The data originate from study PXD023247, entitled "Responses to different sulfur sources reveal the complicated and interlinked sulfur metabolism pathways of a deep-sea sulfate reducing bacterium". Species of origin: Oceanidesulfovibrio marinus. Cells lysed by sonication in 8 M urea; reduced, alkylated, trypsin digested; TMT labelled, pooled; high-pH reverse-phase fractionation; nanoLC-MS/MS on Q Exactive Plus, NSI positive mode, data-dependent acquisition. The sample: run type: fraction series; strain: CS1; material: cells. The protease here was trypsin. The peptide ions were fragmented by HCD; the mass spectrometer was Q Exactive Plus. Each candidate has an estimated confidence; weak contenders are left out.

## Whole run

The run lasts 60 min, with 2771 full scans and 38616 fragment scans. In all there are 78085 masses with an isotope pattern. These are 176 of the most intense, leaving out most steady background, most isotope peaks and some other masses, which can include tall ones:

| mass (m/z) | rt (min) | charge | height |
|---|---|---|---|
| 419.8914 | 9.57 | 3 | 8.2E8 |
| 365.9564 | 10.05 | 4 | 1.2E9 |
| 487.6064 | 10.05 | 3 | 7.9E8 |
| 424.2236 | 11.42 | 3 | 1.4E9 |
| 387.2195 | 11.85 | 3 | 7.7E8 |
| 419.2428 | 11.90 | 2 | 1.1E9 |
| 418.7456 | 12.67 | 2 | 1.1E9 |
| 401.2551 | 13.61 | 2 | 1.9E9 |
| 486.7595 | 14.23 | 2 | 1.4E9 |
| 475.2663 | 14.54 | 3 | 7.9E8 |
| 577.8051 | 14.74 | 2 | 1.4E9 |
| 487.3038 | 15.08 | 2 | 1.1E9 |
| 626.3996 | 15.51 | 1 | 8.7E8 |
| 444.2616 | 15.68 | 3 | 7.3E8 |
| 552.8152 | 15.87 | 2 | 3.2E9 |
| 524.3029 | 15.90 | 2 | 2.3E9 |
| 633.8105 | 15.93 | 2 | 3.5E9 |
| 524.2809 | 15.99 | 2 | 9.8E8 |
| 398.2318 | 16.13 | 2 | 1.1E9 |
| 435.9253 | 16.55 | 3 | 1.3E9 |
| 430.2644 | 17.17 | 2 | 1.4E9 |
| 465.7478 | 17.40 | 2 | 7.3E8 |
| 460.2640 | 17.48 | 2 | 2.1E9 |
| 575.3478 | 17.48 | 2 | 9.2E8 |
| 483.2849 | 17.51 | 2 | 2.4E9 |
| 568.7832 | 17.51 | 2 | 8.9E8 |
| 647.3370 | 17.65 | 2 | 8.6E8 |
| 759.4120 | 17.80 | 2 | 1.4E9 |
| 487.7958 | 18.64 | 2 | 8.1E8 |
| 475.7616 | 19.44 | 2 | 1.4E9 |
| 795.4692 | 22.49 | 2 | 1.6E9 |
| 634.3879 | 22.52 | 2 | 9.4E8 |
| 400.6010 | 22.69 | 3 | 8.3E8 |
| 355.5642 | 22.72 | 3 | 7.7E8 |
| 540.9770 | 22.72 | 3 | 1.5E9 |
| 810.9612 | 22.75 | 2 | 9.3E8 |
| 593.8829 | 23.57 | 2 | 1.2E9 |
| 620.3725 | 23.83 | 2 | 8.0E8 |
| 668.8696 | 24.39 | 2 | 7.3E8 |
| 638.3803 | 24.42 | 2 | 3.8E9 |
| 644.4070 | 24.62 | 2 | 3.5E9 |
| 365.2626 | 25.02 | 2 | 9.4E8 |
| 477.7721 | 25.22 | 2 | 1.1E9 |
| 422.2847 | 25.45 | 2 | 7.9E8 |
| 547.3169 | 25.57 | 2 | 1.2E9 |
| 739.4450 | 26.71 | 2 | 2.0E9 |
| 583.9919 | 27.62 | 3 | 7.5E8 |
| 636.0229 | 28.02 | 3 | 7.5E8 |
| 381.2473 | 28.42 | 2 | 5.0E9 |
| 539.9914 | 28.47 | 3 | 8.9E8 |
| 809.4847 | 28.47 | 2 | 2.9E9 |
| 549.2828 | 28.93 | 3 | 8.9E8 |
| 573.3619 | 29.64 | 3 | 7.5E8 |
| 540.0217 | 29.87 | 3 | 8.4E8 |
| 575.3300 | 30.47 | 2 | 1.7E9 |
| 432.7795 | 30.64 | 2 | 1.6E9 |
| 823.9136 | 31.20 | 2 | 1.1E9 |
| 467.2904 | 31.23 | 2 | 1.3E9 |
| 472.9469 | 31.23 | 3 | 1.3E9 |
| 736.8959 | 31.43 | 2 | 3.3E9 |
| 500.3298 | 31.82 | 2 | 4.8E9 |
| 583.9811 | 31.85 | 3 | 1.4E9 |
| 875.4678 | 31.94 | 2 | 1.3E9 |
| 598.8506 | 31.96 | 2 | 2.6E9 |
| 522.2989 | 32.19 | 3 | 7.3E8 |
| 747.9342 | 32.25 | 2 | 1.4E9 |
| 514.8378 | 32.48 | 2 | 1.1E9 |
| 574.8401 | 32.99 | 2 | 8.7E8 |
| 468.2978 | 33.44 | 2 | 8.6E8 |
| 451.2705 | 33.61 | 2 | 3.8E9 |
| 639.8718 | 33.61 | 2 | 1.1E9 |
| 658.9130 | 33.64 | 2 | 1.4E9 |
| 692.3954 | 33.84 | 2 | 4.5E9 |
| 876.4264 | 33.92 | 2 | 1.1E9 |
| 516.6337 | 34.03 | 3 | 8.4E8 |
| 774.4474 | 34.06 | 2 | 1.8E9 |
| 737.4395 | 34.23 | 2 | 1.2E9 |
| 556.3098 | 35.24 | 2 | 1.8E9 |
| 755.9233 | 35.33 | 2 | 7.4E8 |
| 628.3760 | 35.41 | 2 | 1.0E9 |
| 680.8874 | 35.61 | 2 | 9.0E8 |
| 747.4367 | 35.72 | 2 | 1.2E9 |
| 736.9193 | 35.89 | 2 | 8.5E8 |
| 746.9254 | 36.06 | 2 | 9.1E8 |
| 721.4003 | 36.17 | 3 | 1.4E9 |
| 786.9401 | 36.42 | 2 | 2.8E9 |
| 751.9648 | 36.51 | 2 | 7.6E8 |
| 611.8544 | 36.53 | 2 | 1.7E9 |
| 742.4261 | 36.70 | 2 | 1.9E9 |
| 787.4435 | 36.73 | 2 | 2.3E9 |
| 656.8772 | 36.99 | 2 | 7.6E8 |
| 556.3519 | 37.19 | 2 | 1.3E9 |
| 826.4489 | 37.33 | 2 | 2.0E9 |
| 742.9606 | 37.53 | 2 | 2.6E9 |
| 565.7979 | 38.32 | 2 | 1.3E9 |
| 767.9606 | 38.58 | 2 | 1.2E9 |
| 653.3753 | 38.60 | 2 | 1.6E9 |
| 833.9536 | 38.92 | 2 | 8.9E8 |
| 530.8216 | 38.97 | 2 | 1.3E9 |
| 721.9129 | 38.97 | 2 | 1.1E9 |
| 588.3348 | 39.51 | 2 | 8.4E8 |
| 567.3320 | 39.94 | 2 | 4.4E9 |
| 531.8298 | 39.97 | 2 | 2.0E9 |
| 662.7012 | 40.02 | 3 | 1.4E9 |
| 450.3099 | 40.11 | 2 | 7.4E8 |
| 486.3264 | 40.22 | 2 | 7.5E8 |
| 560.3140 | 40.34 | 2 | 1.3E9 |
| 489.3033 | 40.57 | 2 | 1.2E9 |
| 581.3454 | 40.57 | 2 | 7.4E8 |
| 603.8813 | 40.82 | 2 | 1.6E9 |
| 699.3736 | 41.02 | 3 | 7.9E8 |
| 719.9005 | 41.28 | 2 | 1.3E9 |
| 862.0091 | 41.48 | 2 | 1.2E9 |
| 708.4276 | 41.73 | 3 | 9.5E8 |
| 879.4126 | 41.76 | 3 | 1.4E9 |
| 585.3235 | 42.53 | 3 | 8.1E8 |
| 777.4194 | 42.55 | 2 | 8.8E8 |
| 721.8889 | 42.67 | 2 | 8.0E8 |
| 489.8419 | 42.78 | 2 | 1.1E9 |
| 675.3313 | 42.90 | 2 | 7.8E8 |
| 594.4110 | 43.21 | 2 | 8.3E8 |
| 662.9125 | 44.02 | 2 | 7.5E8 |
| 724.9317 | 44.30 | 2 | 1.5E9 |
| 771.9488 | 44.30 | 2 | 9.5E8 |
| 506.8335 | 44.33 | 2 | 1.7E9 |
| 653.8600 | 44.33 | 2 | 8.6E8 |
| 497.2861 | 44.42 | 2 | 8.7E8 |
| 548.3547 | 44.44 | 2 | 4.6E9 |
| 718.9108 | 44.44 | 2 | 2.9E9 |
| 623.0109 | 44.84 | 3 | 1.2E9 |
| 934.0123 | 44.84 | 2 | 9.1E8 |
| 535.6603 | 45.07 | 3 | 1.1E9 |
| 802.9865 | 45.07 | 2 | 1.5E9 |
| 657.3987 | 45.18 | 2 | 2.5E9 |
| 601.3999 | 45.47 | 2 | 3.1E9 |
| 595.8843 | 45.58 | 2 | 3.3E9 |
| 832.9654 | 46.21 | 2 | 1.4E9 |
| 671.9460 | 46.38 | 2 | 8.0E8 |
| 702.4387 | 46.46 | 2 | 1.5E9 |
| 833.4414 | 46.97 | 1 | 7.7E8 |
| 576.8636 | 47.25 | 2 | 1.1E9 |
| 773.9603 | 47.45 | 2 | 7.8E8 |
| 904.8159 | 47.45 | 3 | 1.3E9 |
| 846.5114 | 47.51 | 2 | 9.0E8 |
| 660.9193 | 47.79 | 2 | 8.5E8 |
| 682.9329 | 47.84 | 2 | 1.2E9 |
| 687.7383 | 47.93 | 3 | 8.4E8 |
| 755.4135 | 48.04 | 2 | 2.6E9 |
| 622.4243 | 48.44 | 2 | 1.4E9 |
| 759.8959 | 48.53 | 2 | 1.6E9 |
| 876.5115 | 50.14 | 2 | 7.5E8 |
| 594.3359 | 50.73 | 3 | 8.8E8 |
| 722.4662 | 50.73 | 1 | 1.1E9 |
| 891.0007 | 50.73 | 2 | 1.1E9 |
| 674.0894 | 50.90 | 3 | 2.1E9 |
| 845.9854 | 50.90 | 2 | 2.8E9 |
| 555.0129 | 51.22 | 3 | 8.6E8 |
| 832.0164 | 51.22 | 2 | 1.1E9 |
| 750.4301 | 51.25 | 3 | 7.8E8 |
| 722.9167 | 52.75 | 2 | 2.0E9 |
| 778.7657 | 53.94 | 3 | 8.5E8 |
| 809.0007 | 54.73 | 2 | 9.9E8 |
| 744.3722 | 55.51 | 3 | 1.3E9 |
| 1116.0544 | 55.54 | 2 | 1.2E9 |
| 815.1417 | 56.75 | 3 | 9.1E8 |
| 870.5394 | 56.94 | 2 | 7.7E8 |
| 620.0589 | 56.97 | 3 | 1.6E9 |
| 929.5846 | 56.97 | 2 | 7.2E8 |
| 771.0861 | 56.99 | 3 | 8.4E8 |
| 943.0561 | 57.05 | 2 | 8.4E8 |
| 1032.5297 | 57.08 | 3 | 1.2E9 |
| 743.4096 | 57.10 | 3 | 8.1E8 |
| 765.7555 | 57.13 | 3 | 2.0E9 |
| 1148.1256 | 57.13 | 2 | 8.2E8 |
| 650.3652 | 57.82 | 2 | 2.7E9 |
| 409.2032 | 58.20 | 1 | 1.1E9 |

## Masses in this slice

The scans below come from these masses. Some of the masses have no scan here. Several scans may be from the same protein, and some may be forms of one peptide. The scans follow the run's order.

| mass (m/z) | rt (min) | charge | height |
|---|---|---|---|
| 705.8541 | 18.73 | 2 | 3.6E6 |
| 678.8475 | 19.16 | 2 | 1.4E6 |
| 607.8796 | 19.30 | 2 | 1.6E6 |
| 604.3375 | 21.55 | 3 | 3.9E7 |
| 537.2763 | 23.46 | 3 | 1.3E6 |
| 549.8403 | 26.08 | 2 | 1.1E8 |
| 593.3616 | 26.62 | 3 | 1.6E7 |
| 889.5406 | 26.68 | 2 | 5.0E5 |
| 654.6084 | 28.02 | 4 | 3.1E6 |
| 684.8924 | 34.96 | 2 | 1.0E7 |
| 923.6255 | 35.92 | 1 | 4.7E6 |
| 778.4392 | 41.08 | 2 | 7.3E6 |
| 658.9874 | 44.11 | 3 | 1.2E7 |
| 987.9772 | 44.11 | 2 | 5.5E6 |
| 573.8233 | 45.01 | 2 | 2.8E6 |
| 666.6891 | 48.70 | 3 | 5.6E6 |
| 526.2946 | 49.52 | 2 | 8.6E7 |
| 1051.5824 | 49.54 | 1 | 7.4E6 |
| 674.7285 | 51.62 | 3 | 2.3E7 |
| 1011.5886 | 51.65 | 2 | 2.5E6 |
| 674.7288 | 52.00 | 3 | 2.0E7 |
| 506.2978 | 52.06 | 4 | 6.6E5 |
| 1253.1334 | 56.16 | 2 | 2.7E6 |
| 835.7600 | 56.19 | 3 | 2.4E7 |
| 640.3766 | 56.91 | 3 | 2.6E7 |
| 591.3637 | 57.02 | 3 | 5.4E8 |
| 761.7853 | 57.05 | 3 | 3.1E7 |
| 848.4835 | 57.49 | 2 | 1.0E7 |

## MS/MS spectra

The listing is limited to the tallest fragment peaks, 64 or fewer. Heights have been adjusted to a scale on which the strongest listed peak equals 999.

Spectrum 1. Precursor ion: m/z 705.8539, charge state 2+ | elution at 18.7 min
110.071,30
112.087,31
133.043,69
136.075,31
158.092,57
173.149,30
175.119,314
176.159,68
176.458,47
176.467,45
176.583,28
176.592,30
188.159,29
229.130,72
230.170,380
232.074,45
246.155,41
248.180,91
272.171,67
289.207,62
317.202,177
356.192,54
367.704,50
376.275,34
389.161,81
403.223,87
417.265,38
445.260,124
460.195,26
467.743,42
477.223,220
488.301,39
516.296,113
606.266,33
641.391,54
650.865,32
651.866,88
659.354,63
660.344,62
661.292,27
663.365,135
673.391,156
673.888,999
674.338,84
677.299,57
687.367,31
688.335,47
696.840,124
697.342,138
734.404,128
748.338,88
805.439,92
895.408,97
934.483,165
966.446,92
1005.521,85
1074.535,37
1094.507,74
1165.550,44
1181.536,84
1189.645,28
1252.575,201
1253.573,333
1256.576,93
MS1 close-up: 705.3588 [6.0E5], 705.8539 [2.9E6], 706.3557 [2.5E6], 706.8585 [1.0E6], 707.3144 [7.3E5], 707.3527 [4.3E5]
Fragment annotation:
m/z 175.119: y1
m/z 246.155: y2
m/z 477.223: y4
m/z 606.266: y5
m/z 677.299: y6
m/z 748.338: y7
m/z 895.408: y8
m/z 966.446: y9
m/z 1094.507: y10
m/z 317.202: b1
m/z 445.260: b2
m/z 516.296: b3
m/z 663.365: b4
m/z 734.404: b5
m/z 805.439: b6
m/z 934.483: b7
m/z 1005.521: b8
m/z 1165.550: b9
m/z 158.092: y1-NH3
m/z 229.130: y2-NH3
m/z 389.161: y3-NH3
m/z 460.195: y4-NH3
m/z 289.207: a1
m/z 417.265: a2
m/z 488.301: a3
m/z 697.342: parent-NH3 2+
m/z 232.074: int. AC[Carbamidomethyl]
m/z 112.087: Imm-R-NH3
m/z 133.043: Imm-C(cam)
m/z 230.170: tag ion
Possible peptides:
1. [TMT6plex]-SQAFAAEAC[Carbamidomethyl]AR | 99%

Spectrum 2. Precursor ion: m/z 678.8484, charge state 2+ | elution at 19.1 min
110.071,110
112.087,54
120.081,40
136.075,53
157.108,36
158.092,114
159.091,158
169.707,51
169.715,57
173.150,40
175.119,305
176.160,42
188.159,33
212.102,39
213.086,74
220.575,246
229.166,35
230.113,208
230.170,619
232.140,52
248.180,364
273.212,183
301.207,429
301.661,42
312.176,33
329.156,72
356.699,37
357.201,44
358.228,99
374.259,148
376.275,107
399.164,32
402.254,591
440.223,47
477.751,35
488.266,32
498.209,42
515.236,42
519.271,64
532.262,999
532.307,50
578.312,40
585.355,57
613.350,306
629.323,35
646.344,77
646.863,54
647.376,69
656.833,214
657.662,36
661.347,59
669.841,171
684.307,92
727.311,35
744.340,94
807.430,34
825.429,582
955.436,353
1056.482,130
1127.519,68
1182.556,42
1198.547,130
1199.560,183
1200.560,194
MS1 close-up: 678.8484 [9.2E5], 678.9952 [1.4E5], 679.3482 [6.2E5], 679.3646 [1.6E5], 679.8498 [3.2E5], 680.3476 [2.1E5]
Fragment annotation:
m/z 175.119: y1
m/z 232.140: y2
m/z 532.262: y4
m/z 744.340: y6
m/z 955.436: y8
m/z 1056.482: y9
m/z 301.207: b1
m/z 402.254: b2
m/z 613.350: b4
m/z 825.429: b6
m/z 157.108: y1-H2O
m/z 158.092: y1-NH3
m/z 329.156: y3-NH3
m/z 515.236: y4-NH3
m/z 727.311: y6-NH3
m/z 273.212: a1
m/z 374.259: a2
m/z 585.355: a4
m/z 669.841: parent-H2O 2+
m/z 212.102: int. PN
m/z 213.086: int. PD
m/z 399.164: int. PDW
m/z 112.087: Imm-R-NH3
m/z 159.091: Imm-W
m/z 230.170: tag ion
Possible peptides:
1. [TMT6plex]-ATPNPDWNGR | 99%

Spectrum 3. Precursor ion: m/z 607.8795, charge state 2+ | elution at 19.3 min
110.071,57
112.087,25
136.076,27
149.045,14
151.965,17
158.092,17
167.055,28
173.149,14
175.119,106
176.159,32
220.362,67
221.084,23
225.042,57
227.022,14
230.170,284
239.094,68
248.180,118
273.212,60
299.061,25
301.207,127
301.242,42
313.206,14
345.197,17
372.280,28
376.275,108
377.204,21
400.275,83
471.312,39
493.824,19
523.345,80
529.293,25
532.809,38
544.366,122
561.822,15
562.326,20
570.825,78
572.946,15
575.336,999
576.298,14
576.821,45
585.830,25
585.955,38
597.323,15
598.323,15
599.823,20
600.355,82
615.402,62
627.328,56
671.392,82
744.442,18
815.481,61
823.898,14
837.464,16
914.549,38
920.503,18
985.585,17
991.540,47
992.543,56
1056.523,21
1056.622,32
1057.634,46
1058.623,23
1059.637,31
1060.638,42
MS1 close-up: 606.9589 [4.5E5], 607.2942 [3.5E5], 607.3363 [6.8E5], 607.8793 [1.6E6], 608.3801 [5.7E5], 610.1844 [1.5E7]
Fragment annotation:
m/z 376.275: y1
m/z 544.366: y3
m/z 615.402: y4
m/z 744.442: y5
m/z 815.481: y6
m/z 914.549: y7
m/z 301.207: b1
m/z 400.275: b2
m/z 471.312: b3
m/z 600.355: b4
m/z 671.392: b5
m/z 273.212: a1
m/z 372.280: a2
m/z 230.170: tag ion
Possible peptides:
1. [TMT6plex]-AVAEAPAK[TMT6plex] | 99%

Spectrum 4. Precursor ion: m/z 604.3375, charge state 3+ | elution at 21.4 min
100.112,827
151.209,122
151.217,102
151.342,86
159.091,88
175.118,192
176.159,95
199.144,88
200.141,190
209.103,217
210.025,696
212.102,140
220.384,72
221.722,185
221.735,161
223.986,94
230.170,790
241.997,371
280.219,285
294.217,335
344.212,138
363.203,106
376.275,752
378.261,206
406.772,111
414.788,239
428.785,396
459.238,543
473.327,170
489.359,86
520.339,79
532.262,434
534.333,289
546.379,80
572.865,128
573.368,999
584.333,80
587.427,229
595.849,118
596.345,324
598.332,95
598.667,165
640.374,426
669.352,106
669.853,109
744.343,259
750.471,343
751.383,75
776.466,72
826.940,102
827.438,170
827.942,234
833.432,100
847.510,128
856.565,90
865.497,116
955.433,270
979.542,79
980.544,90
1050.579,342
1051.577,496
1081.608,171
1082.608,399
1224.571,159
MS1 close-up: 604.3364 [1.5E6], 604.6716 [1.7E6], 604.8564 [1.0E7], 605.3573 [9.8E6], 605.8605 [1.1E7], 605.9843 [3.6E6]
Against scan 2, the neutral mass is about 454.31 Da heavier. Recurring here: that scan's y1, y4, y6 and y8. Moved by the same mass: scan 2's b2 to 856.565 (b4 here).
Fragment annotation:
m/z 175.118: y1
m/z 532.262: y4
m/z 744.343: y6
m/z 955.433: y8
m/z 1224.571: y11
m/z 587.427: b1
m/z 294.217: b1 2+
m/z 378.261: b3 2+
m/z 856.565: b4
m/z 428.785: b4 2+
m/z 534.333: b6 2+
m/z 640.374: b8 2+
m/z 598.332: parent-H2O 3+
m/z 159.091: Imm-W
m/z 230.170: tag ion
m/z 598.667: parent-H2O 3+ isotope
Possible peptides:
1. [TMT6plex]-K[TMT6plex]PATPNPDWNGR | 99%

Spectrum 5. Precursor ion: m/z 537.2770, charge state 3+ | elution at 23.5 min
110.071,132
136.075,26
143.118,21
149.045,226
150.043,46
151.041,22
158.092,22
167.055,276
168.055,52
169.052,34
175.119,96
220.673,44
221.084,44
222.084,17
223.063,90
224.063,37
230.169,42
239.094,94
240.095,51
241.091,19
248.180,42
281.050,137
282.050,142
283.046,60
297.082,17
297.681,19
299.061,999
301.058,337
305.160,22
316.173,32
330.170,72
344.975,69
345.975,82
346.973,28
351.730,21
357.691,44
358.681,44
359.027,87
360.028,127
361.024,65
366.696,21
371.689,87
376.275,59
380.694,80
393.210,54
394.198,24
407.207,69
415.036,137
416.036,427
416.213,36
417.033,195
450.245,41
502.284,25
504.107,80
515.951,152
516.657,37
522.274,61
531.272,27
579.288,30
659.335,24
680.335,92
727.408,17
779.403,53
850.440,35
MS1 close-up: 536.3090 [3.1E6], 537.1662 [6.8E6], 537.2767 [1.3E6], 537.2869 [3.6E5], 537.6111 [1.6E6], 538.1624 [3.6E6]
Fragment annotation:
m/z 175.119: y1
m/z 450.245: y4
m/z 579.288: y5
m/z 680.335: y6
m/z 779.403: y7
m/z 850.440: y8
m/z 522.274: b2
m/z 659.335: b3
m/z 330.170: b3 2+
m/z 380.694: b4 2+
m/z 416.213: b5 2+
m/z 158.092: y1-NH3
m/z 371.689: b4-H2O 2+
m/z 407.207: b5-H2O 2+
m/z 531.272: parent-H2O 3+
m/z 110.071: Imm-H
m/z 136.075: Imm-Y
m/z 230.169: tag ion
Possible peptides:
1. [TMT6plex]-YEHTAVTEAFGR | 99%

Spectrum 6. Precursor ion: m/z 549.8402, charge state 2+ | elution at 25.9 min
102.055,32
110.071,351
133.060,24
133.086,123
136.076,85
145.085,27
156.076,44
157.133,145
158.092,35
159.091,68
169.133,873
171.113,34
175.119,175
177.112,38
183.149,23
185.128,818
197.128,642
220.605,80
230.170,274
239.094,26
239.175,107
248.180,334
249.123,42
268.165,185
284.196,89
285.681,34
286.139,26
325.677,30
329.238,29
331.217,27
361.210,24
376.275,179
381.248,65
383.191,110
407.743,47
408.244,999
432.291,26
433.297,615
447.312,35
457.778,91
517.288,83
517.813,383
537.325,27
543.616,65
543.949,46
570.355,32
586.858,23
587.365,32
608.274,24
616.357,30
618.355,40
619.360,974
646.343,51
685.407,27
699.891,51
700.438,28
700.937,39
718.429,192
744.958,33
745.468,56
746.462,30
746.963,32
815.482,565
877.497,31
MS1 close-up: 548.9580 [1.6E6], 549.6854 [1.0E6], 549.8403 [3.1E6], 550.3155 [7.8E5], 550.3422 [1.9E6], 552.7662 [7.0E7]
Fragment annotation:
m/z 376.275: y1
m/z 433.297: y2
m/z 619.360: y4
m/z 718.429: y5
m/z 815.482: y6
m/z 408.244: y6 2+
m/z 457.778: y7 2+
m/z 185.128: b2
m/z 284.196: b3
m/z 381.248: b4
m/z 157.133: a2
m/z 169.133: int. VP-CO
m/z 171.113: int. AV
m/z 197.128: int. VP
m/z 268.165: int. AVP
m/z 286.139: int. VAD
m/z 383.191: int. PVAD
m/z 230.170: tag ion
Possible peptides:
1. IAVPVADGK[TMT6plex] | 99%

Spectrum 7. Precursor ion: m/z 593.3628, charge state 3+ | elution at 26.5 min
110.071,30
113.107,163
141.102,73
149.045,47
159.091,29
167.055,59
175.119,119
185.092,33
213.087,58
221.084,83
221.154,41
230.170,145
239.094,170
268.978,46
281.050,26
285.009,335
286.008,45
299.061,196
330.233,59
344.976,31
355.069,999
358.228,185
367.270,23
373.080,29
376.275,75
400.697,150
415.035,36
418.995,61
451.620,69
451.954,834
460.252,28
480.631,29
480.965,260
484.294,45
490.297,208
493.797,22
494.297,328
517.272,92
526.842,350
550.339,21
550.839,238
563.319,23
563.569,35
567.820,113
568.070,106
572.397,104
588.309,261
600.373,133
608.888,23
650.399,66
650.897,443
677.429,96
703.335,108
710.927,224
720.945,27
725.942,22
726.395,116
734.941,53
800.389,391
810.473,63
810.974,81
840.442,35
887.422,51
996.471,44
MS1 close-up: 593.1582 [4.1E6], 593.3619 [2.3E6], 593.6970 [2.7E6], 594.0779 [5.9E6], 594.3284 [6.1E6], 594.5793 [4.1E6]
Fragment annotation:
m/z 376.275: y1
m/z 572.397: y3
m/z 526.842: y7 2+
m/z 710.927: y11 2+
m/z 358.228: b1
m/z 726.395: b5
m/z 840.442: b6
m/z 330.233: a1
m/z 230.170: tag ion
Possible peptides:
1. [TMT6plex]-QPVGDNPLRPVK[TMT6plex] | 90%

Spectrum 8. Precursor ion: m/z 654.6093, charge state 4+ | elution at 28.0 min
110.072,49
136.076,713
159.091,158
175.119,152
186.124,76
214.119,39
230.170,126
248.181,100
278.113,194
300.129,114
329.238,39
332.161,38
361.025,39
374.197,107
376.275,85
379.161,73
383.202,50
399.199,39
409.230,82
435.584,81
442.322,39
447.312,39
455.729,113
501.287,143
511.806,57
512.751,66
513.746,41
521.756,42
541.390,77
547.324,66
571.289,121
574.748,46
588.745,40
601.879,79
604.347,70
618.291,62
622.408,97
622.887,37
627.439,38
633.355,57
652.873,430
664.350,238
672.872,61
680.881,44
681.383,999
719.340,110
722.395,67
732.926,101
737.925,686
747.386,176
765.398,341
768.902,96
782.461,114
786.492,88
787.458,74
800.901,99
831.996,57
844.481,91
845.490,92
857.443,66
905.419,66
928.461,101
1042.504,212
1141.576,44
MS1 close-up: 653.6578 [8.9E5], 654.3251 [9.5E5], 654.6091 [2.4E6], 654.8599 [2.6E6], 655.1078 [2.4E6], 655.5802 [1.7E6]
Fragment annotation:
m/z 175.119: y1
m/z 409.230: y3
m/z 511.806: y7 2+
m/z 547.324: y8 2+
m/z 604.347: y9 2+
m/z 652.873: y10 2+
m/z 435.584: y10 3+
m/z 681.383: y11 2+
m/z 737.925: y12 2+
m/z 787.458: y13 2+
m/z 844.481: y14 2+
m/z 501.287: b3
m/z 664.350: b4
m/z 765.398: b5
m/z 928.461: b6
m/z 1042.504: b7
m/z 1141.576: b8
m/z 672.872: y11-NH3 2+
m/z 747.386: b5-H2O
m/z 186.124: int. NV-CO
m/z 214.119: int. NV
m/z 278.113: int. YN
m/z 379.161: int. TYN
m/z 110.072: Imm-H
m/z 136.076: Imm-Y
m/z 230.170: tag ion
Possible peptides:
1. [TMT6plex]-EAAYTYNVLGPNAAANK[TMT6plex]PHR | 99%

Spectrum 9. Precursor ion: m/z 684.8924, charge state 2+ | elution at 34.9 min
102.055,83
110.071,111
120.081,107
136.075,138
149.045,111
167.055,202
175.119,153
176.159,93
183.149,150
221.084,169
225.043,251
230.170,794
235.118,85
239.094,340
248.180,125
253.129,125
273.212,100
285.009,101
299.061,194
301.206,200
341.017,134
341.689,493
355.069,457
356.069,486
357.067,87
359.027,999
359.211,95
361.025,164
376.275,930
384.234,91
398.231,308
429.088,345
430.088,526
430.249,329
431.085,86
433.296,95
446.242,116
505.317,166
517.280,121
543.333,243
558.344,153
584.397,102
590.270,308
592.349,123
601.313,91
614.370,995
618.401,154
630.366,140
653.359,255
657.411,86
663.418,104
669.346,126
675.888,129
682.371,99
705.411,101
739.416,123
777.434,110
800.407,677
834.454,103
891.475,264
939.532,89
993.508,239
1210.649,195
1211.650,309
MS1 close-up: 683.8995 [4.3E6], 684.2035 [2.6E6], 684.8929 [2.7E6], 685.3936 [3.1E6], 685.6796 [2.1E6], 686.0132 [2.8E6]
Fragment annotation:
m/z 376.275: y1
m/z 592.349: y3
m/z 739.416: y4
m/z 939.532: y6
m/z 301.206: b1
m/z 430.249: b2
m/z 517.280: b3
m/z 630.366: b4
m/z 777.434: b5
m/z 993.508: b7
m/z 273.212: a1
m/z 675.888: parent-H2O 2+
m/z 120.081: Imm-F
m/z 230.170: tag ion
Possible peptides:
1. [TMT6plex]-AQ[Deamidated]SLFTDK[TMT6plex] | 99%

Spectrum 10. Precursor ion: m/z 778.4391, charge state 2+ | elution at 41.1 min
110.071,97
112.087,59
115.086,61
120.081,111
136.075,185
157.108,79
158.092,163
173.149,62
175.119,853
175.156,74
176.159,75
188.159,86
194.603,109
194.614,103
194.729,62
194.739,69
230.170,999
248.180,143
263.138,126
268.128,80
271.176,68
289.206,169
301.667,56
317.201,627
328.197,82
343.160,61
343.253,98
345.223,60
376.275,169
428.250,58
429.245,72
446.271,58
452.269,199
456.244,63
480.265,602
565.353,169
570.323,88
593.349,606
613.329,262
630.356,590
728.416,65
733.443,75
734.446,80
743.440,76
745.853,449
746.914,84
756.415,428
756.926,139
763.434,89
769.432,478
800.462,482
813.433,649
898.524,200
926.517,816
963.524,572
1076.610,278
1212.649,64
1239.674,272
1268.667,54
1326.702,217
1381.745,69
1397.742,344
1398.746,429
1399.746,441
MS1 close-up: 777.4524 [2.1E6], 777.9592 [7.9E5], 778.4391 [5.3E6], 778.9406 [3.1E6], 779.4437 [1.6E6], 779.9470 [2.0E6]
Fragment annotation:
m/z 175.119: y1
m/z 345.223: y3
m/z 446.271: y4
m/z 630.356: y6
m/z 743.440: y7
m/z 800.462: y8
m/z 963.524: y9
m/z 1076.610: y10
m/z 1239.674: y11
m/z 317.201: b1
m/z 480.265: b2
m/z 593.349: b3
m/z 756.415: b4
m/z 813.433: b5
m/z 926.517: b6
m/z 1268.667: b10
m/z 1381.745: b11
m/z 157.108: y1-H2O
m/z 158.092: y1-NH3
m/z 271.176: y2-NH3
m/z 328.197: y3-NH3
m/z 429.245: y4-NH3
m/z 613.329: y6-NH3
m/z 289.206: a1
m/z 452.269: a2
m/z 565.353: a3
m/z 728.416: a4
m/z 898.524: a6
m/z 769.432: parent-H2O 2+
m/z 343.160: int. PSTG
m/z 456.244: int. PSTGL
m/z 112.087: Imm-R-NH3
m/z 136.075: Imm-Y
m/z 230.170: tag ion
Possible peptides:
1. [TMT6plex]-SYLYGIPSTGLR | 99%

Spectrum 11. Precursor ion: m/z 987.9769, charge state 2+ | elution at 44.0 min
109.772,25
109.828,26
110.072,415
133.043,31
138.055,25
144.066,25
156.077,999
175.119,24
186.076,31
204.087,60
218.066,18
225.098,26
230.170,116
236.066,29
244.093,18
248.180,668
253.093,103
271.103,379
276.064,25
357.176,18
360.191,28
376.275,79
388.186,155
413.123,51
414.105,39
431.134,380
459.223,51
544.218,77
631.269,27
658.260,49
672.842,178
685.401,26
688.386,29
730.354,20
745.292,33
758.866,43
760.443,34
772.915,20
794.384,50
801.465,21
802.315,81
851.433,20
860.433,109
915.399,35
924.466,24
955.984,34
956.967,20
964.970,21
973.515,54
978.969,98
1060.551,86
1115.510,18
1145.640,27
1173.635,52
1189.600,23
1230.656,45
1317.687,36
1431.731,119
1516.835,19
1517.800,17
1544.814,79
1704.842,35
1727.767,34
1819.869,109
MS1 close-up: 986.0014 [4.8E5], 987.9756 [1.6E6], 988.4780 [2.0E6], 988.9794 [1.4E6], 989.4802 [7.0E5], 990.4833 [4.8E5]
Fragment annotation:
m/z 156.077: y1
m/z 271.103: y2
m/z 431.134: y3
m/z 544.218: y4
m/z 658.260: y5
m/z 745.292: y6
m/z 802.315: y7
m/z 915.399: y8
m/z 1115.510: y10
m/z 688.386: b4
m/z 860.433: b6
m/z 973.515: b7
m/z 1060.551: b8
m/z 1173.635: b9
m/z 1230.656: b10
m/z 1317.687: b11
m/z 1431.731: b12
m/z 1544.814: b13
m/z 1704.842: b14
m/z 1819.869: b15
m/z 253.093: y2-H2O
m/z 413.123: y3-H2O
m/z 1145.640: a9
m/z 978.969: parent-H2O 2+
m/z 244.093: int. AGD
m/z 276.064: int. C[Carbamidomethyl]D
m/z 357.176: int. LAGD
m/z 110.072: Imm-H
m/z 133.043: Imm-C(cam)
m/z 230.170: tag ion
Possible peptides:
1. [TMT6plex]-Q[Ammonia-loss]YLAGDLSLGSNIC[Carbamidomethyl]DH | 70%
2. none of these | 30%

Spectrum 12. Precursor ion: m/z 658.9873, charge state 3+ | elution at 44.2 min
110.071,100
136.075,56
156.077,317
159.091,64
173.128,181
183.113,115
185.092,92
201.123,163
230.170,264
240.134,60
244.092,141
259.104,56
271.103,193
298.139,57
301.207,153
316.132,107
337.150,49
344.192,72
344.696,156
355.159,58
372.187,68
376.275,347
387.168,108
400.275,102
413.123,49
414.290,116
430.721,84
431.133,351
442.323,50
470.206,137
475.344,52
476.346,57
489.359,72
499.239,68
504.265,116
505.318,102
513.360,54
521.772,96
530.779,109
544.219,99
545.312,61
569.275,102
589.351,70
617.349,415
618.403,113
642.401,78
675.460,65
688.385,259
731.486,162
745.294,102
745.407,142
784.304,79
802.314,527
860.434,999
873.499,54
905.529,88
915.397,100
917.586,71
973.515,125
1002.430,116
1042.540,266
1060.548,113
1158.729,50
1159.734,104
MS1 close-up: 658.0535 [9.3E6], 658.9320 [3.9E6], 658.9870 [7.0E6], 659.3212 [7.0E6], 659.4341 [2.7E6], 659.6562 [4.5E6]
Fragment annotation:
m/z 156.077: y1
m/z 271.103: y2
m/z 431.133: y3
m/z 544.219: y4
m/z 745.294: y6
m/z 802.314: y7
m/z 915.397: y8
m/z 1002.430: y9
m/z 504.265: b2
m/z 617.349: b3
m/z 688.385: b4
m/z 745.407: b5
m/z 860.434: b6
m/z 973.515: b7
m/z 1060.548: b8
m/z 413.123: y3-H2O
m/z 784.304: y7-H2O
m/z 1042.540: b8-H2O
m/z 589.351: a3
m/z 173.128: int. LS-CO
m/z 183.113: int. LS-H2O
m/z 201.123: int. LS
m/z 244.092: int. AGD
m/z 259.104: int. GSN
m/z 372.187: int. LGSN
m/z 110.071: Imm-H
m/z 136.075: Imm-Y
m/z 230.170: tag ion
Possible peptides:
1. [TMT6plex]-Q[Ammonia-loss]YLAGDLSLGSNIC[Carbamidomethyl]DH | 75%
2. none of these | 25%

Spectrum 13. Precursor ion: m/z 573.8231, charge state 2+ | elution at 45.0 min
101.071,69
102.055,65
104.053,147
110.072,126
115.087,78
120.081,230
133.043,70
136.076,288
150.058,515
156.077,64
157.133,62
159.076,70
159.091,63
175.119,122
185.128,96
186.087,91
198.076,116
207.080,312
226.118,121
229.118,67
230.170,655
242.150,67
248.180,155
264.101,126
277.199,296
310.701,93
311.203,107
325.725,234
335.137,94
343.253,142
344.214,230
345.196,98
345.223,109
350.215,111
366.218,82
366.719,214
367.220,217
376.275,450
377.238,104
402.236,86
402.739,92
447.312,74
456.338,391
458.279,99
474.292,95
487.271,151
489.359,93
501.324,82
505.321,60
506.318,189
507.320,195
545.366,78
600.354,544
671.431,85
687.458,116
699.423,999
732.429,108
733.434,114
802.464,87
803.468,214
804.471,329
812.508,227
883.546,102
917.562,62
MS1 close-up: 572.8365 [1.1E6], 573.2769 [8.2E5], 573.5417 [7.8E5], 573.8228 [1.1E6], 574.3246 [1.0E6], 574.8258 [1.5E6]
Fragment annotation:
m/z 150.058: y1
m/z 207.080: y2
m/z 264.101: y3
m/z 335.137: y4
m/z 487.271: b3
m/z 600.354: b4
m/z 699.423: b5
m/z 812.508: b6
m/z 883.546: b7
m/z 671.431: a5
m/z 186.087: int. AGG
m/z 242.150: int. IAG
m/z 102.055: Imm-E
m/z 104.053: Imm-M
m/z 230.170: tag ion
Possible peptides:
1. [TMT6plex]-GAELVIAGGM | 99%

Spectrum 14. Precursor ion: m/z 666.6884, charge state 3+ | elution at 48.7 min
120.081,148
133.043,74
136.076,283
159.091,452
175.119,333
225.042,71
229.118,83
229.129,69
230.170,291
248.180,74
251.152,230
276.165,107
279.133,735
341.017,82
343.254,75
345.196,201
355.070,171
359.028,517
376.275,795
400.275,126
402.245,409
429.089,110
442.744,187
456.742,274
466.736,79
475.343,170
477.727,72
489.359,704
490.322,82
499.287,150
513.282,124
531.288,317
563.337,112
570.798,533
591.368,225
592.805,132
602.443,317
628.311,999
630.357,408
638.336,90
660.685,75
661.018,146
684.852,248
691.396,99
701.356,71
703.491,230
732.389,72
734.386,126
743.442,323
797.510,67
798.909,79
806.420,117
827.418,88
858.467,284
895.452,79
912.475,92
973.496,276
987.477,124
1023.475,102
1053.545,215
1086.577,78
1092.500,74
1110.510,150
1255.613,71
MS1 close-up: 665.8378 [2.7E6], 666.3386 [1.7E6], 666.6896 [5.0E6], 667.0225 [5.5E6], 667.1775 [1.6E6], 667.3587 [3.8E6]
Fragment annotation:
m/z 175.119: y1
m/z 402.245: y4
m/z 531.288: y5
m/z 630.357: y6
m/z 743.442: y7
m/z 858.467: y8
m/z 973.496: y9
m/z 1086.577: y10
m/z 251.152: b2 2+
m/z 912.475: b5
m/z 456.742: b5 2+
m/z 513.282: b6 2+
m/z 570.798: b7 2+
m/z 1255.613: b8
m/z 628.311: b8 2+
m/z 684.852: b9 2+
m/z 734.386: b10 2+
m/z 798.909: b11 2+
m/z 827.418: b12 2+
m/z 229.129: y2-NH3
m/z 732.389: b4-NH3
m/z 895.452: b5-NH3
m/z 660.685: parent-H2O 3+
m/z 661.018: parent-NH3 3+
m/z 229.118: int. ID
m/z 120.081: Imm-F
m/z 136.076: Imm-Y
m/z 230.170: tag ion
Possible peptides:
1. [TMT6plex]-RDFTYIDDIVEGVAR | 99%

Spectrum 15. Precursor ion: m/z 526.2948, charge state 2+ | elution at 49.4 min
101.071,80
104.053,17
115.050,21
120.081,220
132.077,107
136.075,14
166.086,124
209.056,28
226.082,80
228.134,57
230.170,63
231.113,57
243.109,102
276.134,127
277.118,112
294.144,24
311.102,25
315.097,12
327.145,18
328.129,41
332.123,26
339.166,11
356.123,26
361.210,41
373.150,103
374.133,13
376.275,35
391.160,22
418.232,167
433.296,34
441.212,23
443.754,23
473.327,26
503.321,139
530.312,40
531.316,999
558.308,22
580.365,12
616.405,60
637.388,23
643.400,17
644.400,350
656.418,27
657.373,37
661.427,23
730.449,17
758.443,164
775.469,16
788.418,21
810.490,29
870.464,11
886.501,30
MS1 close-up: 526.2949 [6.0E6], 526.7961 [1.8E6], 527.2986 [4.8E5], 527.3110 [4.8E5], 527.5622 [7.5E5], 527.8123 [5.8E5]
Fragment annotation:
m/z 166.086: y1
m/z 294.144: y2
m/z 361.210: b1
m/z 418.232: b2
m/z 531.316: b3
m/z 644.400: b4
m/z 758.443: b5
m/z 886.501: b6
m/z 276.134: y2-H2O
m/z 277.118: y2-NH3
m/z 391.160: y3-NH3
m/z 503.321: a3
m/z 616.405: a4
m/z 730.449: a5
m/z 228.134: int. IN
m/z 243.109: int. NQ
m/z 101.071: Imm-Q
m/z 104.053: Imm-M
m/z 120.081: Imm-F
m/z 230.170: tag ion
Possible peptides:
1. [TMT6plex]-MGLINQF | 99%

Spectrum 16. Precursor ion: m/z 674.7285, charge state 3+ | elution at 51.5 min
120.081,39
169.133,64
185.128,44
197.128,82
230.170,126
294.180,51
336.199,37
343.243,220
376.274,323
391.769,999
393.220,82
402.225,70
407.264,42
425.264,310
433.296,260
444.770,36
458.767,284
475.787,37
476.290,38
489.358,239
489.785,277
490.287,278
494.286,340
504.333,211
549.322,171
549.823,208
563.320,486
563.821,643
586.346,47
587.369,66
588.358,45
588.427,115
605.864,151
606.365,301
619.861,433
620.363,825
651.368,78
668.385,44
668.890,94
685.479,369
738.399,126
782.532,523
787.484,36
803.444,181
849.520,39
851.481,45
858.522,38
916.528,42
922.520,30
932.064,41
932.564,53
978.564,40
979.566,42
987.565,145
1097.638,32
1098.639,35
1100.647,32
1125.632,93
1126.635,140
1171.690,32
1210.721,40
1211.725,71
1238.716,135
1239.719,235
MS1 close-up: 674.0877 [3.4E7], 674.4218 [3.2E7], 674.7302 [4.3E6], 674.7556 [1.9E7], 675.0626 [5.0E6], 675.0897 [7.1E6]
Fragment annotation:
m/z 376.274: y1
m/z 433.296: y2
m/z 504.333: y3
m/z 651.368: y4
m/z 738.399: y5
m/z 851.481: y6
m/z 922.520: y7
m/z 588.358: b4
m/z 803.444: b6
m/z 916.528: b7
m/z 987.565: b8
m/z 1100.647: b9
m/z 1171.690: b10
m/z 587.369: y4-CH4SO
m/z 787.484: y6-CH4SO
m/z 858.522: y7-CH4SO
m/z 230.170: tag ion
Possible peptides:
1. [TMT6plex]-STVATNIAIALSM[Oxidation]AGK[TMT6plex] | 90%
Probable second peptide in the scan: [TMT6plex]-K[TMT6plex]FDEFLPPVIK[TMT6plex] [z=3] - y2 489.358, y3 588.427, y4 685.479, y5 782.532, b3 849.520, b4 978.564, b5 1125.632, b6 1238.716

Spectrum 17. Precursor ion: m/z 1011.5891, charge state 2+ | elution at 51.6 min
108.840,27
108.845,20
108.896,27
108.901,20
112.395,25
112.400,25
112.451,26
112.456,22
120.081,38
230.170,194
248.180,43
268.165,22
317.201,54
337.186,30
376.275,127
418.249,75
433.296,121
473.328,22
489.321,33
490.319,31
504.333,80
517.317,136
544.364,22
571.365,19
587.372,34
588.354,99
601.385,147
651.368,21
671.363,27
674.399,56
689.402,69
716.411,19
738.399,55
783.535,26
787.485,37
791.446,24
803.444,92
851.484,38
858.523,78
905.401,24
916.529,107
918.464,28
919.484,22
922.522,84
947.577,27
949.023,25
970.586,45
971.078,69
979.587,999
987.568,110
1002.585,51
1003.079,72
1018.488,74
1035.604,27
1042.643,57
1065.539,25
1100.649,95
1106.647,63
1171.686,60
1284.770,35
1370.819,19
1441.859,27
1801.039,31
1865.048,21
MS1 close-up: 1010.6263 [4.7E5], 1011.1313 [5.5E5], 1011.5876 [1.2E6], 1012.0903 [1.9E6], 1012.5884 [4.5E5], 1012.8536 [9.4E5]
Same neutral mass as scan 16, in a different charge state and at about the same time. Recurring here: that scan's b10, y1, y2, y3, y4, y5, y6 and y7.
Fragment annotation:
m/z 376.275: y1
m/z 433.296: y2
m/z 504.333: y3
m/z 651.368: y4
m/z 738.399: y5
m/z 851.484: y6
m/z 922.522: y7
m/z 1035.604: y8
m/z 1106.647: y9
m/z 317.201: b1
m/z 418.249: b2
m/z 517.317: b3
m/z 588.354: b4
m/z 689.402: b5
m/z 803.444: b6
m/z 916.529: b7
m/z 987.568: b8
m/z 1100.649: b9
m/z 1171.686: b10
m/z 1284.770: b11
m/z 587.372: y4-CH4SO
m/z 674.399: y5-CH4SO
m/z 787.485: y6-CH4SO
m/z 858.523: y7-CH4SO
m/z 1042.643: y9-CH4SO
m/z 1370.819: y12-CH4SO
m/z 1441.859: y13-CH4SO
m/z 489.321: a3
m/z 979.587: parent-CH4SO 2+
m/z 1002.585: parent-H2O 2+
m/z 1003.079: parent-NH3 2+
m/z 230.170: tag ion
Possible peptides:
1. [TMT6plex]-STVATNIAIALSM[Oxidation]AGK[TMT6plex] | 99%

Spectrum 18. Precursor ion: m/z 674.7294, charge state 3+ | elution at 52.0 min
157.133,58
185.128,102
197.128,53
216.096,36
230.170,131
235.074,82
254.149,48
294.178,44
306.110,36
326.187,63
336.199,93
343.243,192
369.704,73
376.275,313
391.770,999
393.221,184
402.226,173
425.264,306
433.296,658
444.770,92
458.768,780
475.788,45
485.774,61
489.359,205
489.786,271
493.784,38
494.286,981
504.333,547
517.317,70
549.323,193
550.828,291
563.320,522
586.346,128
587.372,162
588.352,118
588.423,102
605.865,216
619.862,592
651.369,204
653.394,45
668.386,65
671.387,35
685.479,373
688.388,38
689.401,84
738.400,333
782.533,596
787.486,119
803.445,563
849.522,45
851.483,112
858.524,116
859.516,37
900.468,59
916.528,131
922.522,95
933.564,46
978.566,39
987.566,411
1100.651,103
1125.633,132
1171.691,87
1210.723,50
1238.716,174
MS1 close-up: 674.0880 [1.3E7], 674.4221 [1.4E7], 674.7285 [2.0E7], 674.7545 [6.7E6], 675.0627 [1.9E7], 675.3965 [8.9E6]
The same precursor as scan 16. Recurring here: scan 16's b10, y1, y2, y3, y4, y5, y6 and y7.
Fragment annotation:
m/z 376.275: y1
m/z 433.296: y2
m/z 504.333: y3
m/z 651.369: y4
m/z 326.187: y4 2+
m/z 738.400: y5
m/z 369.704: y5 2+
m/z 851.483: y6
m/z 922.522: y7
m/z 517.317: b3
m/z 588.352: b4
m/z 689.401: b5
m/z 803.445: b6
m/z 916.528: b7
m/z 987.566: b8
m/z 1100.651: b9
m/z 1171.691: b10
m/z 587.372: y4-CH4SO
m/z 787.486: y6-CH4SO
m/z 858.524: y7-CH4SO
m/z 671.387: b5-H2O
m/z 653.394: parent-CH4SO 3+
m/z 306.110: int. SM[Oxidation]A
m/z 230.170: tag ion
Possible peptides:
1. [TMT6plex]-STVATNIAIALSM[Oxidation]AGK[TMT6plex] | 99%
Probable second peptide in the scan: [TMT6plex]-K[TMT6plex]FDEFLPPVIK[TMT6plex] [z=3] - y2 489.359, y3 588.423, y4 685.479, y5 782.533, b3 849.522, b4 978.566, b5 1125.633, b6 1238.716

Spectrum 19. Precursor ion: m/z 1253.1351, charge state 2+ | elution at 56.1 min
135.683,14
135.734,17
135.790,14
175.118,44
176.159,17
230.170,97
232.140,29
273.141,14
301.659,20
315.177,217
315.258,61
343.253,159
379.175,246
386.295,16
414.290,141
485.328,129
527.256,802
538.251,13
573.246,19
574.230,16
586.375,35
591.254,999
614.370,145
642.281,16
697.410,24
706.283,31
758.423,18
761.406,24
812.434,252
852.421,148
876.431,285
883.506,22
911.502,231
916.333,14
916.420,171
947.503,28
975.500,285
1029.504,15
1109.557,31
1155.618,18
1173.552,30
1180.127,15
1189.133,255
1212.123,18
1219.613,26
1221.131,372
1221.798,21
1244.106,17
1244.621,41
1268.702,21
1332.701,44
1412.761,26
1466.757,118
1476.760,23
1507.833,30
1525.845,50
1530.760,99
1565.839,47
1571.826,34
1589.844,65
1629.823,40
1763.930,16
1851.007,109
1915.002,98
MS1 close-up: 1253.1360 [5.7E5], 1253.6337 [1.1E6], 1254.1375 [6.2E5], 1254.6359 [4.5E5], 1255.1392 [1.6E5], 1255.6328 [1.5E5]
Fragment annotation:
m/z 175.118: y1
m/z 232.140: y2
m/z 379.175: y3
m/z 591.254: y5
m/z 706.283: y6
m/z 916.420: y8
m/z 1029.504: y9
m/z 1173.552: y11
m/z 1530.760: y14
m/z 1629.823: y15
m/z 343.253: b1
m/z 414.290: b2
m/z 485.328: b3
m/z 614.370: b4
m/z 761.406: b5
m/z 876.431: b6
m/z 975.500: b7
m/z 1219.613: b9
m/z 1332.701: b10
m/z 1476.760: b12
m/z 1589.844: b13
m/z 1915.002: b16
m/z 315.177: y3-CH4SO
m/z 527.256: y5-CH4SO
m/z 573.246: y5-H2O
m/z 574.230: y5-NH3
m/z 642.281: y6-CH4SO
m/z 852.421: y8-CH4SO
m/z 1109.557: y11-CH4SO
m/z 1466.757: y14-CH4SO
m/z 697.410: b5-CH4SO
m/z 812.434: b6-CH4SO
m/z 911.502: b7-CH4SO
m/z 1155.618: b9-CH4SO
m/z 1268.702: b10-CH4SO
m/z 1412.761: b12-CH4SO
m/z 1525.845: b13-CH4SO
m/z 1571.826: b13-H2O
m/z 1851.007: b16-CH4SO
m/z 315.258: a1
m/z 386.295: a2
m/z 586.375: a4
m/z 947.503: a7
m/z 1221.131: parent-CH4SO 2+
m/z 1244.621: parent-NH3 2+
m/z 538.251: int. PIDPD
m/z 230.170: tag ion
Possible peptides:
1. [TMT6plex]-LAAEM[Oxidation]DVPFLGSIPIDPDM[Oxidation]GR | 99%

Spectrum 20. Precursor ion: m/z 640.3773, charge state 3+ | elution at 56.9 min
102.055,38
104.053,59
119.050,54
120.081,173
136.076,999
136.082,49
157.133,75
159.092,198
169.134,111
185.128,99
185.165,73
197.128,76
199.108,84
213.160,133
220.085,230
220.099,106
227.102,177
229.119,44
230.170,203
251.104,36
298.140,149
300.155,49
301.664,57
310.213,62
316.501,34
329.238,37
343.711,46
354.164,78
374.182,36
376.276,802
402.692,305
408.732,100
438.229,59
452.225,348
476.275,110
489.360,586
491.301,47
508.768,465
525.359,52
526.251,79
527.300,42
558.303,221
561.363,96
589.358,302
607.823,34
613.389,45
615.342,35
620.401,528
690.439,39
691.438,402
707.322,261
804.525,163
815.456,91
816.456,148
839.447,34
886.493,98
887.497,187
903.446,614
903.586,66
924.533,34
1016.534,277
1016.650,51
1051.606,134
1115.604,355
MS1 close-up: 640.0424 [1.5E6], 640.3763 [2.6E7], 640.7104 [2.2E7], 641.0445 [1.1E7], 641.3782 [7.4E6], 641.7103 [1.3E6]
Fragment annotation:
m/z 376.276: y1
m/z 489.360: y2
m/z 620.401: y3
m/z 691.438: y4
m/z 804.525: y5
m/z 903.586: y6
m/z 707.322: b4
m/z 903.446: b6
m/z 1016.534: b7
m/z 1115.604: b8
m/z 839.447: b6-CH4SO
m/z 1051.606: b8-CH4SO
m/z 310.213: int. PVI
m/z 102.055: Imm-E
m/z 104.053: Imm-M
m/z 230.170: tag ion
Possible peptides:
1. [TMT6plex]-M[Oxidation]SNEPVIVLAMLK[TMT6plex] | 99%

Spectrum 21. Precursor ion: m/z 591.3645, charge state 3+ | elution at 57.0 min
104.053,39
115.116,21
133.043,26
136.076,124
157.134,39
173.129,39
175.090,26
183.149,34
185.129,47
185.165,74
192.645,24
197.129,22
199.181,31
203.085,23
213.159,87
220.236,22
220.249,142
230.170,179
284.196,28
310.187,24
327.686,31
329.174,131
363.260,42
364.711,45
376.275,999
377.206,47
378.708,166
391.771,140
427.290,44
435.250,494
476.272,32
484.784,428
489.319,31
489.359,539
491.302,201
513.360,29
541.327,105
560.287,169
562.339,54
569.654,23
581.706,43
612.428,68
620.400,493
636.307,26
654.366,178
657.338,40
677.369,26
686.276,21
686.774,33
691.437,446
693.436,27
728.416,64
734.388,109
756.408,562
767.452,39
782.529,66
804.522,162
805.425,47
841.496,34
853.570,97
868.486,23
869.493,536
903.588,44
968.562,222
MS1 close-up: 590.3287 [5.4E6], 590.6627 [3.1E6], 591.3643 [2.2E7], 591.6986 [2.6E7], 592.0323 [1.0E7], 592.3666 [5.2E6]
Relative to scan 20, the neutral mass is about 147.04 Da lighter. Recurring here: scan 20's y1, y2, y3, y4, y5 and y6. Moved by the same mass: scan 20's b4 to 560.287 (b3 here), b6 to 756.408 (b5 here), b7 to 869.493 (b6 here), b8 to 968.562 (b7 here).
Fragment annotation:
m/z 376.275: y1
m/z 489.359: y2
m/z 620.400: y3
m/z 691.437: y4
m/z 804.522: y5
m/z 903.588: y6
m/z 560.287: b3
m/z 657.338: b4
m/z 756.408: b5
m/z 869.493: b6
m/z 968.562: b7
m/z 728.416: a5
m/z 841.496: a6
m/z 157.134: int. LA-CO
m/z 175.090: int. AM-CO
m/z 185.129: int. LA
m/z 185.165: int. VI-CO
m/z 197.129: int. PV
m/z 203.085: int. AM
m/z 213.159: int. VI
m/z 284.196: int. VLA
m/z 104.053: Imm-M
m/z 230.170: tag ion
Possible peptides:
1. [TMT6plex]-SNEPVIVLAMLK[TMT6plex] | 99%

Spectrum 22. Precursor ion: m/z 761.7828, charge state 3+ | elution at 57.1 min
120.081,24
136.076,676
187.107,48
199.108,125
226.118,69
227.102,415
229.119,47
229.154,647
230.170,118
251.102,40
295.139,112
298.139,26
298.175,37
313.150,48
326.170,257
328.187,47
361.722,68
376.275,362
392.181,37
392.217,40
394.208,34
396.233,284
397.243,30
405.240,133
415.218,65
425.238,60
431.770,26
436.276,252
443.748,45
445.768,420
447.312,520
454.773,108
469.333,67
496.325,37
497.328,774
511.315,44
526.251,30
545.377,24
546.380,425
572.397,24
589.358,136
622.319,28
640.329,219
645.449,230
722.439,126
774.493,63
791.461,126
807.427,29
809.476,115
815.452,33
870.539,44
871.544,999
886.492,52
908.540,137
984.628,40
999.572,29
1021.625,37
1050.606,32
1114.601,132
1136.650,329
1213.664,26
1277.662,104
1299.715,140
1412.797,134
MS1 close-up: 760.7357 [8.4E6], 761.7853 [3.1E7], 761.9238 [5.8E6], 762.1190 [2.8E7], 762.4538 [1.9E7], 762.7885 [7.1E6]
Fragment annotation:
m/z 376.275: y1
m/z 447.312: y2
m/z 546.380: y3
m/z 645.449: y4
m/z 774.493: y5
m/z 871.544: y6
m/z 436.276: y6 2+
m/z 984.628: y7
m/z 497.328: b3
m/z 722.439: b5
m/z 809.476: b6
m/z 908.540: b7
m/z 1021.625: b8
m/z 1136.650: b9
m/z 1299.715: b10
m/z 1412.797: b11
m/z 791.461: b6-H2O
m/z 469.333: a3
m/z 187.107: int. SV
m/z 199.108: int. PE-CO
m/z 226.118: int. PQ
m/z 227.102: int. PE
m/z 229.119: int. LD
m/z 295.139: int. PQS-H2O
m/z 313.150: int. PQS
m/z 326.170: int. PEV
m/z 328.187: int. VLD
m/z 392.181: int. LDY
m/z 415.218: int. SVLD
m/z 425.238: int. PEVV
m/z 640.329: int. PQSVLD
m/z 136.076: Imm-Y
m/z 230.170: tag ion
Possible peptides:
1. [TMT6plex]-GPIPQSVLDYLPEVVAK[TMT6plex] | 99%

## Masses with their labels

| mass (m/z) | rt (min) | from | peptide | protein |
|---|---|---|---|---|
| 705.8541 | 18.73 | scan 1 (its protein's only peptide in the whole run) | [TMT6plex]-SQAFAAEAC[Carbamidomethyl]AR | Glycosyltransferase family 4 protein (A0ABX6NBI4) (rests on one peptide) |
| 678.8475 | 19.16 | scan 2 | [TMT6plex]-ATPNPDWNGR | NAD-dependent epimerase (A0ABX6NK30) |
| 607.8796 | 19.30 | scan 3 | [TMT6plex]-AVAEAPAK[TMT6plex] | N-acetylmuramoyl-L-alanine amidase (A0A6P1ZKT7) |
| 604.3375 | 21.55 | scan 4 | [TMT6plex]-K[TMT6plex]PATPNPDWNGR | NAD-dependent epimerase (A0ABX6NK30) |
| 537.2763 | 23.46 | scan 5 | [TMT6plex]-YEHTAVTEAFGR | Iron-sulfur cluster carrier protein (A0A6P1ZEL3) |
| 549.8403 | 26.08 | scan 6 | IAVPVADGK[TMT6plex] | Iron-sulfur cluster carrier protein (A0A6P1ZEL3) |
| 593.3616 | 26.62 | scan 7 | [TMT6plex]-QPVGDNPLRPVK[TMT6plex] | N-acetylmuramoyl-L-alanine amidase (A0A6P1ZKT7) |
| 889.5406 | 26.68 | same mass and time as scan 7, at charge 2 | [TMT6plex]-QPVGDNPLRPVK[TMT6plex] | N-acetylmuramoyl-L-alanine amidase (A0A6P1ZKT7) |
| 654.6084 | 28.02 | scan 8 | [TMT6plex]-EAAYTYNVLGPNAAANK[TMT6plex]PHR | N-acetylmuramoyl-L-alanine amidase (A0A6P1ZKT7) |
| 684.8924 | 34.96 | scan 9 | [TMT6plex]-AQ[Deamidated]SLFTDK[TMT6plex] | Iron-sulfur cluster carrier protein (A0A6P1ZEL3) |
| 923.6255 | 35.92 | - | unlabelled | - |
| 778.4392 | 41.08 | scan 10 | [TMT6plex]-SYLYGIPSTGLR | NAD-dependent epimerase (A0ABX6NK30) |
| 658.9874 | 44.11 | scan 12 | [TMT6plex]-Q[Ammonia-loss]YLAGDLSLGSNIC[Carbamidomethyl]DH (uncertain) | Iron-sulfur cluster carrier protein (A0A6P1ZEL3), if the peptide is right |
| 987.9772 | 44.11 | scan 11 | [TMT6plex]-Q[Ammonia-loss]YLAGDLSLGSNIC[Carbamidomethyl]DH (uncertain) | Iron-sulfur cluster carrier protein (A0A6P1ZEL3), if the peptide is right |
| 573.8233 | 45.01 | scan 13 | [TMT6plex]-GAELVIAGGM | Iron-sulfur cluster carrier protein (A0A6P1ZEL3) |
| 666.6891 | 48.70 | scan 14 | [TMT6plex]-RDFTYIDDIVEGVAR | NAD-dependent epimerase (A0ABX6NK30) |
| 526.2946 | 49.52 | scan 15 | [TMT6plex]-MGLINQF | Iron-sulfur cluster carrier protein (A0A6P1ZEL3) |
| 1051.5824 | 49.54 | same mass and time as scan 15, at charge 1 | [TMT6plex]-MGLINQF | Iron-sulfur cluster carrier protein (A0A6P1ZEL3) |
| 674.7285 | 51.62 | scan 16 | [TMT6plex]-STVATNIAIALSM[Oxidation]AGK[TMT6plex] | Iron-sulfur cluster carrier protein (A0A6P1ZEL3) |
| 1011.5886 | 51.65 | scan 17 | [TMT6plex]-STVATNIAIALSM[Oxidation]AGK[TMT6plex] | Iron-sulfur cluster carrier protein (A0A6P1ZEL3) |
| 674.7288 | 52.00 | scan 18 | [TMT6plex]-STVATNIAIALSM[Oxidation]AGK[TMT6plex] | Iron-sulfur cluster carrier protein (A0A6P1ZEL3) |
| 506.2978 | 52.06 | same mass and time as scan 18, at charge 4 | [TMT6plex]-STVATNIAIALSM[Oxidation]AGK[TMT6plex] | Iron-sulfur cluster carrier protein (A0A6P1ZEL3) |
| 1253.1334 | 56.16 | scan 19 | [TMT6plex]-LAAEM[Oxidation]DVPFLGSIPIDPDM[Oxidation]GR | Iron-sulfur cluster carrier protein (A0A6P1ZEL3) |
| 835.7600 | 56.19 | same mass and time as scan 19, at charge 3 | [TMT6plex]-LAAEM[Oxidation]DVPFLGSIPIDPDM[Oxidation]GR | Iron-sulfur cluster carrier protein (A0A6P1ZEL3) |
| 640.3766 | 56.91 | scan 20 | [TMT6plex]-M[Oxidation]SNEPVIVLAMLK[TMT6plex] | Antibiotic biosynthesis monooxygenase (A0ABX6NAH4) |
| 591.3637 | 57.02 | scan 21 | [TMT6plex]-SNEPVIVLAMLK[TMT6plex] | Antibiotic biosynthesis monooxygenase (A0ABX6NAH4) |
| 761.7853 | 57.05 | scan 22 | [TMT6plex]-GPIPQSVLDYLPEVVAK[TMT6plex] | Antibiotic biosynthesis monooxygenase (A0ABX6NAH4) |
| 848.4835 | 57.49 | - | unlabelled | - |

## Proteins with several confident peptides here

- Scans 2, 4, 10 and 14: 4 peptides of NAD-dependent epimerase (E8L03_14295, A0ABX6NK30). These scans cover residues 168-179, 217-231 and 235-246 of its 336 residues.
- Scans 3, 7 and 8: 3 peptides of N-acetylmuramoyl-L-alanine amidase (DQK91_03325, A0A6P1ZKT7). These scans cover residues 204-211, 242-261 and 358-369 of its 649 residues.
- Scans 5, 6, 9, 13, 15, 16, 17, 18 and 19: 7 peptides of Iron-sulfur cluster carrier protein (DQK91_17290, A0A6P1ZEL3). These scans cover residues 52-67, 132-138, 233-253, 265-276, 303-311, 358-367 and 371-378 of its 412 residues. Scans 11 and 12 may belong here too.
- Scans 20, 21 and 22: 3 peptides of Antibiotic biosynthesis monooxygenase (E8L03_01055, A0ABX6NAH4). These scans cover residues 127-139 and 142-158 of its 226 residues.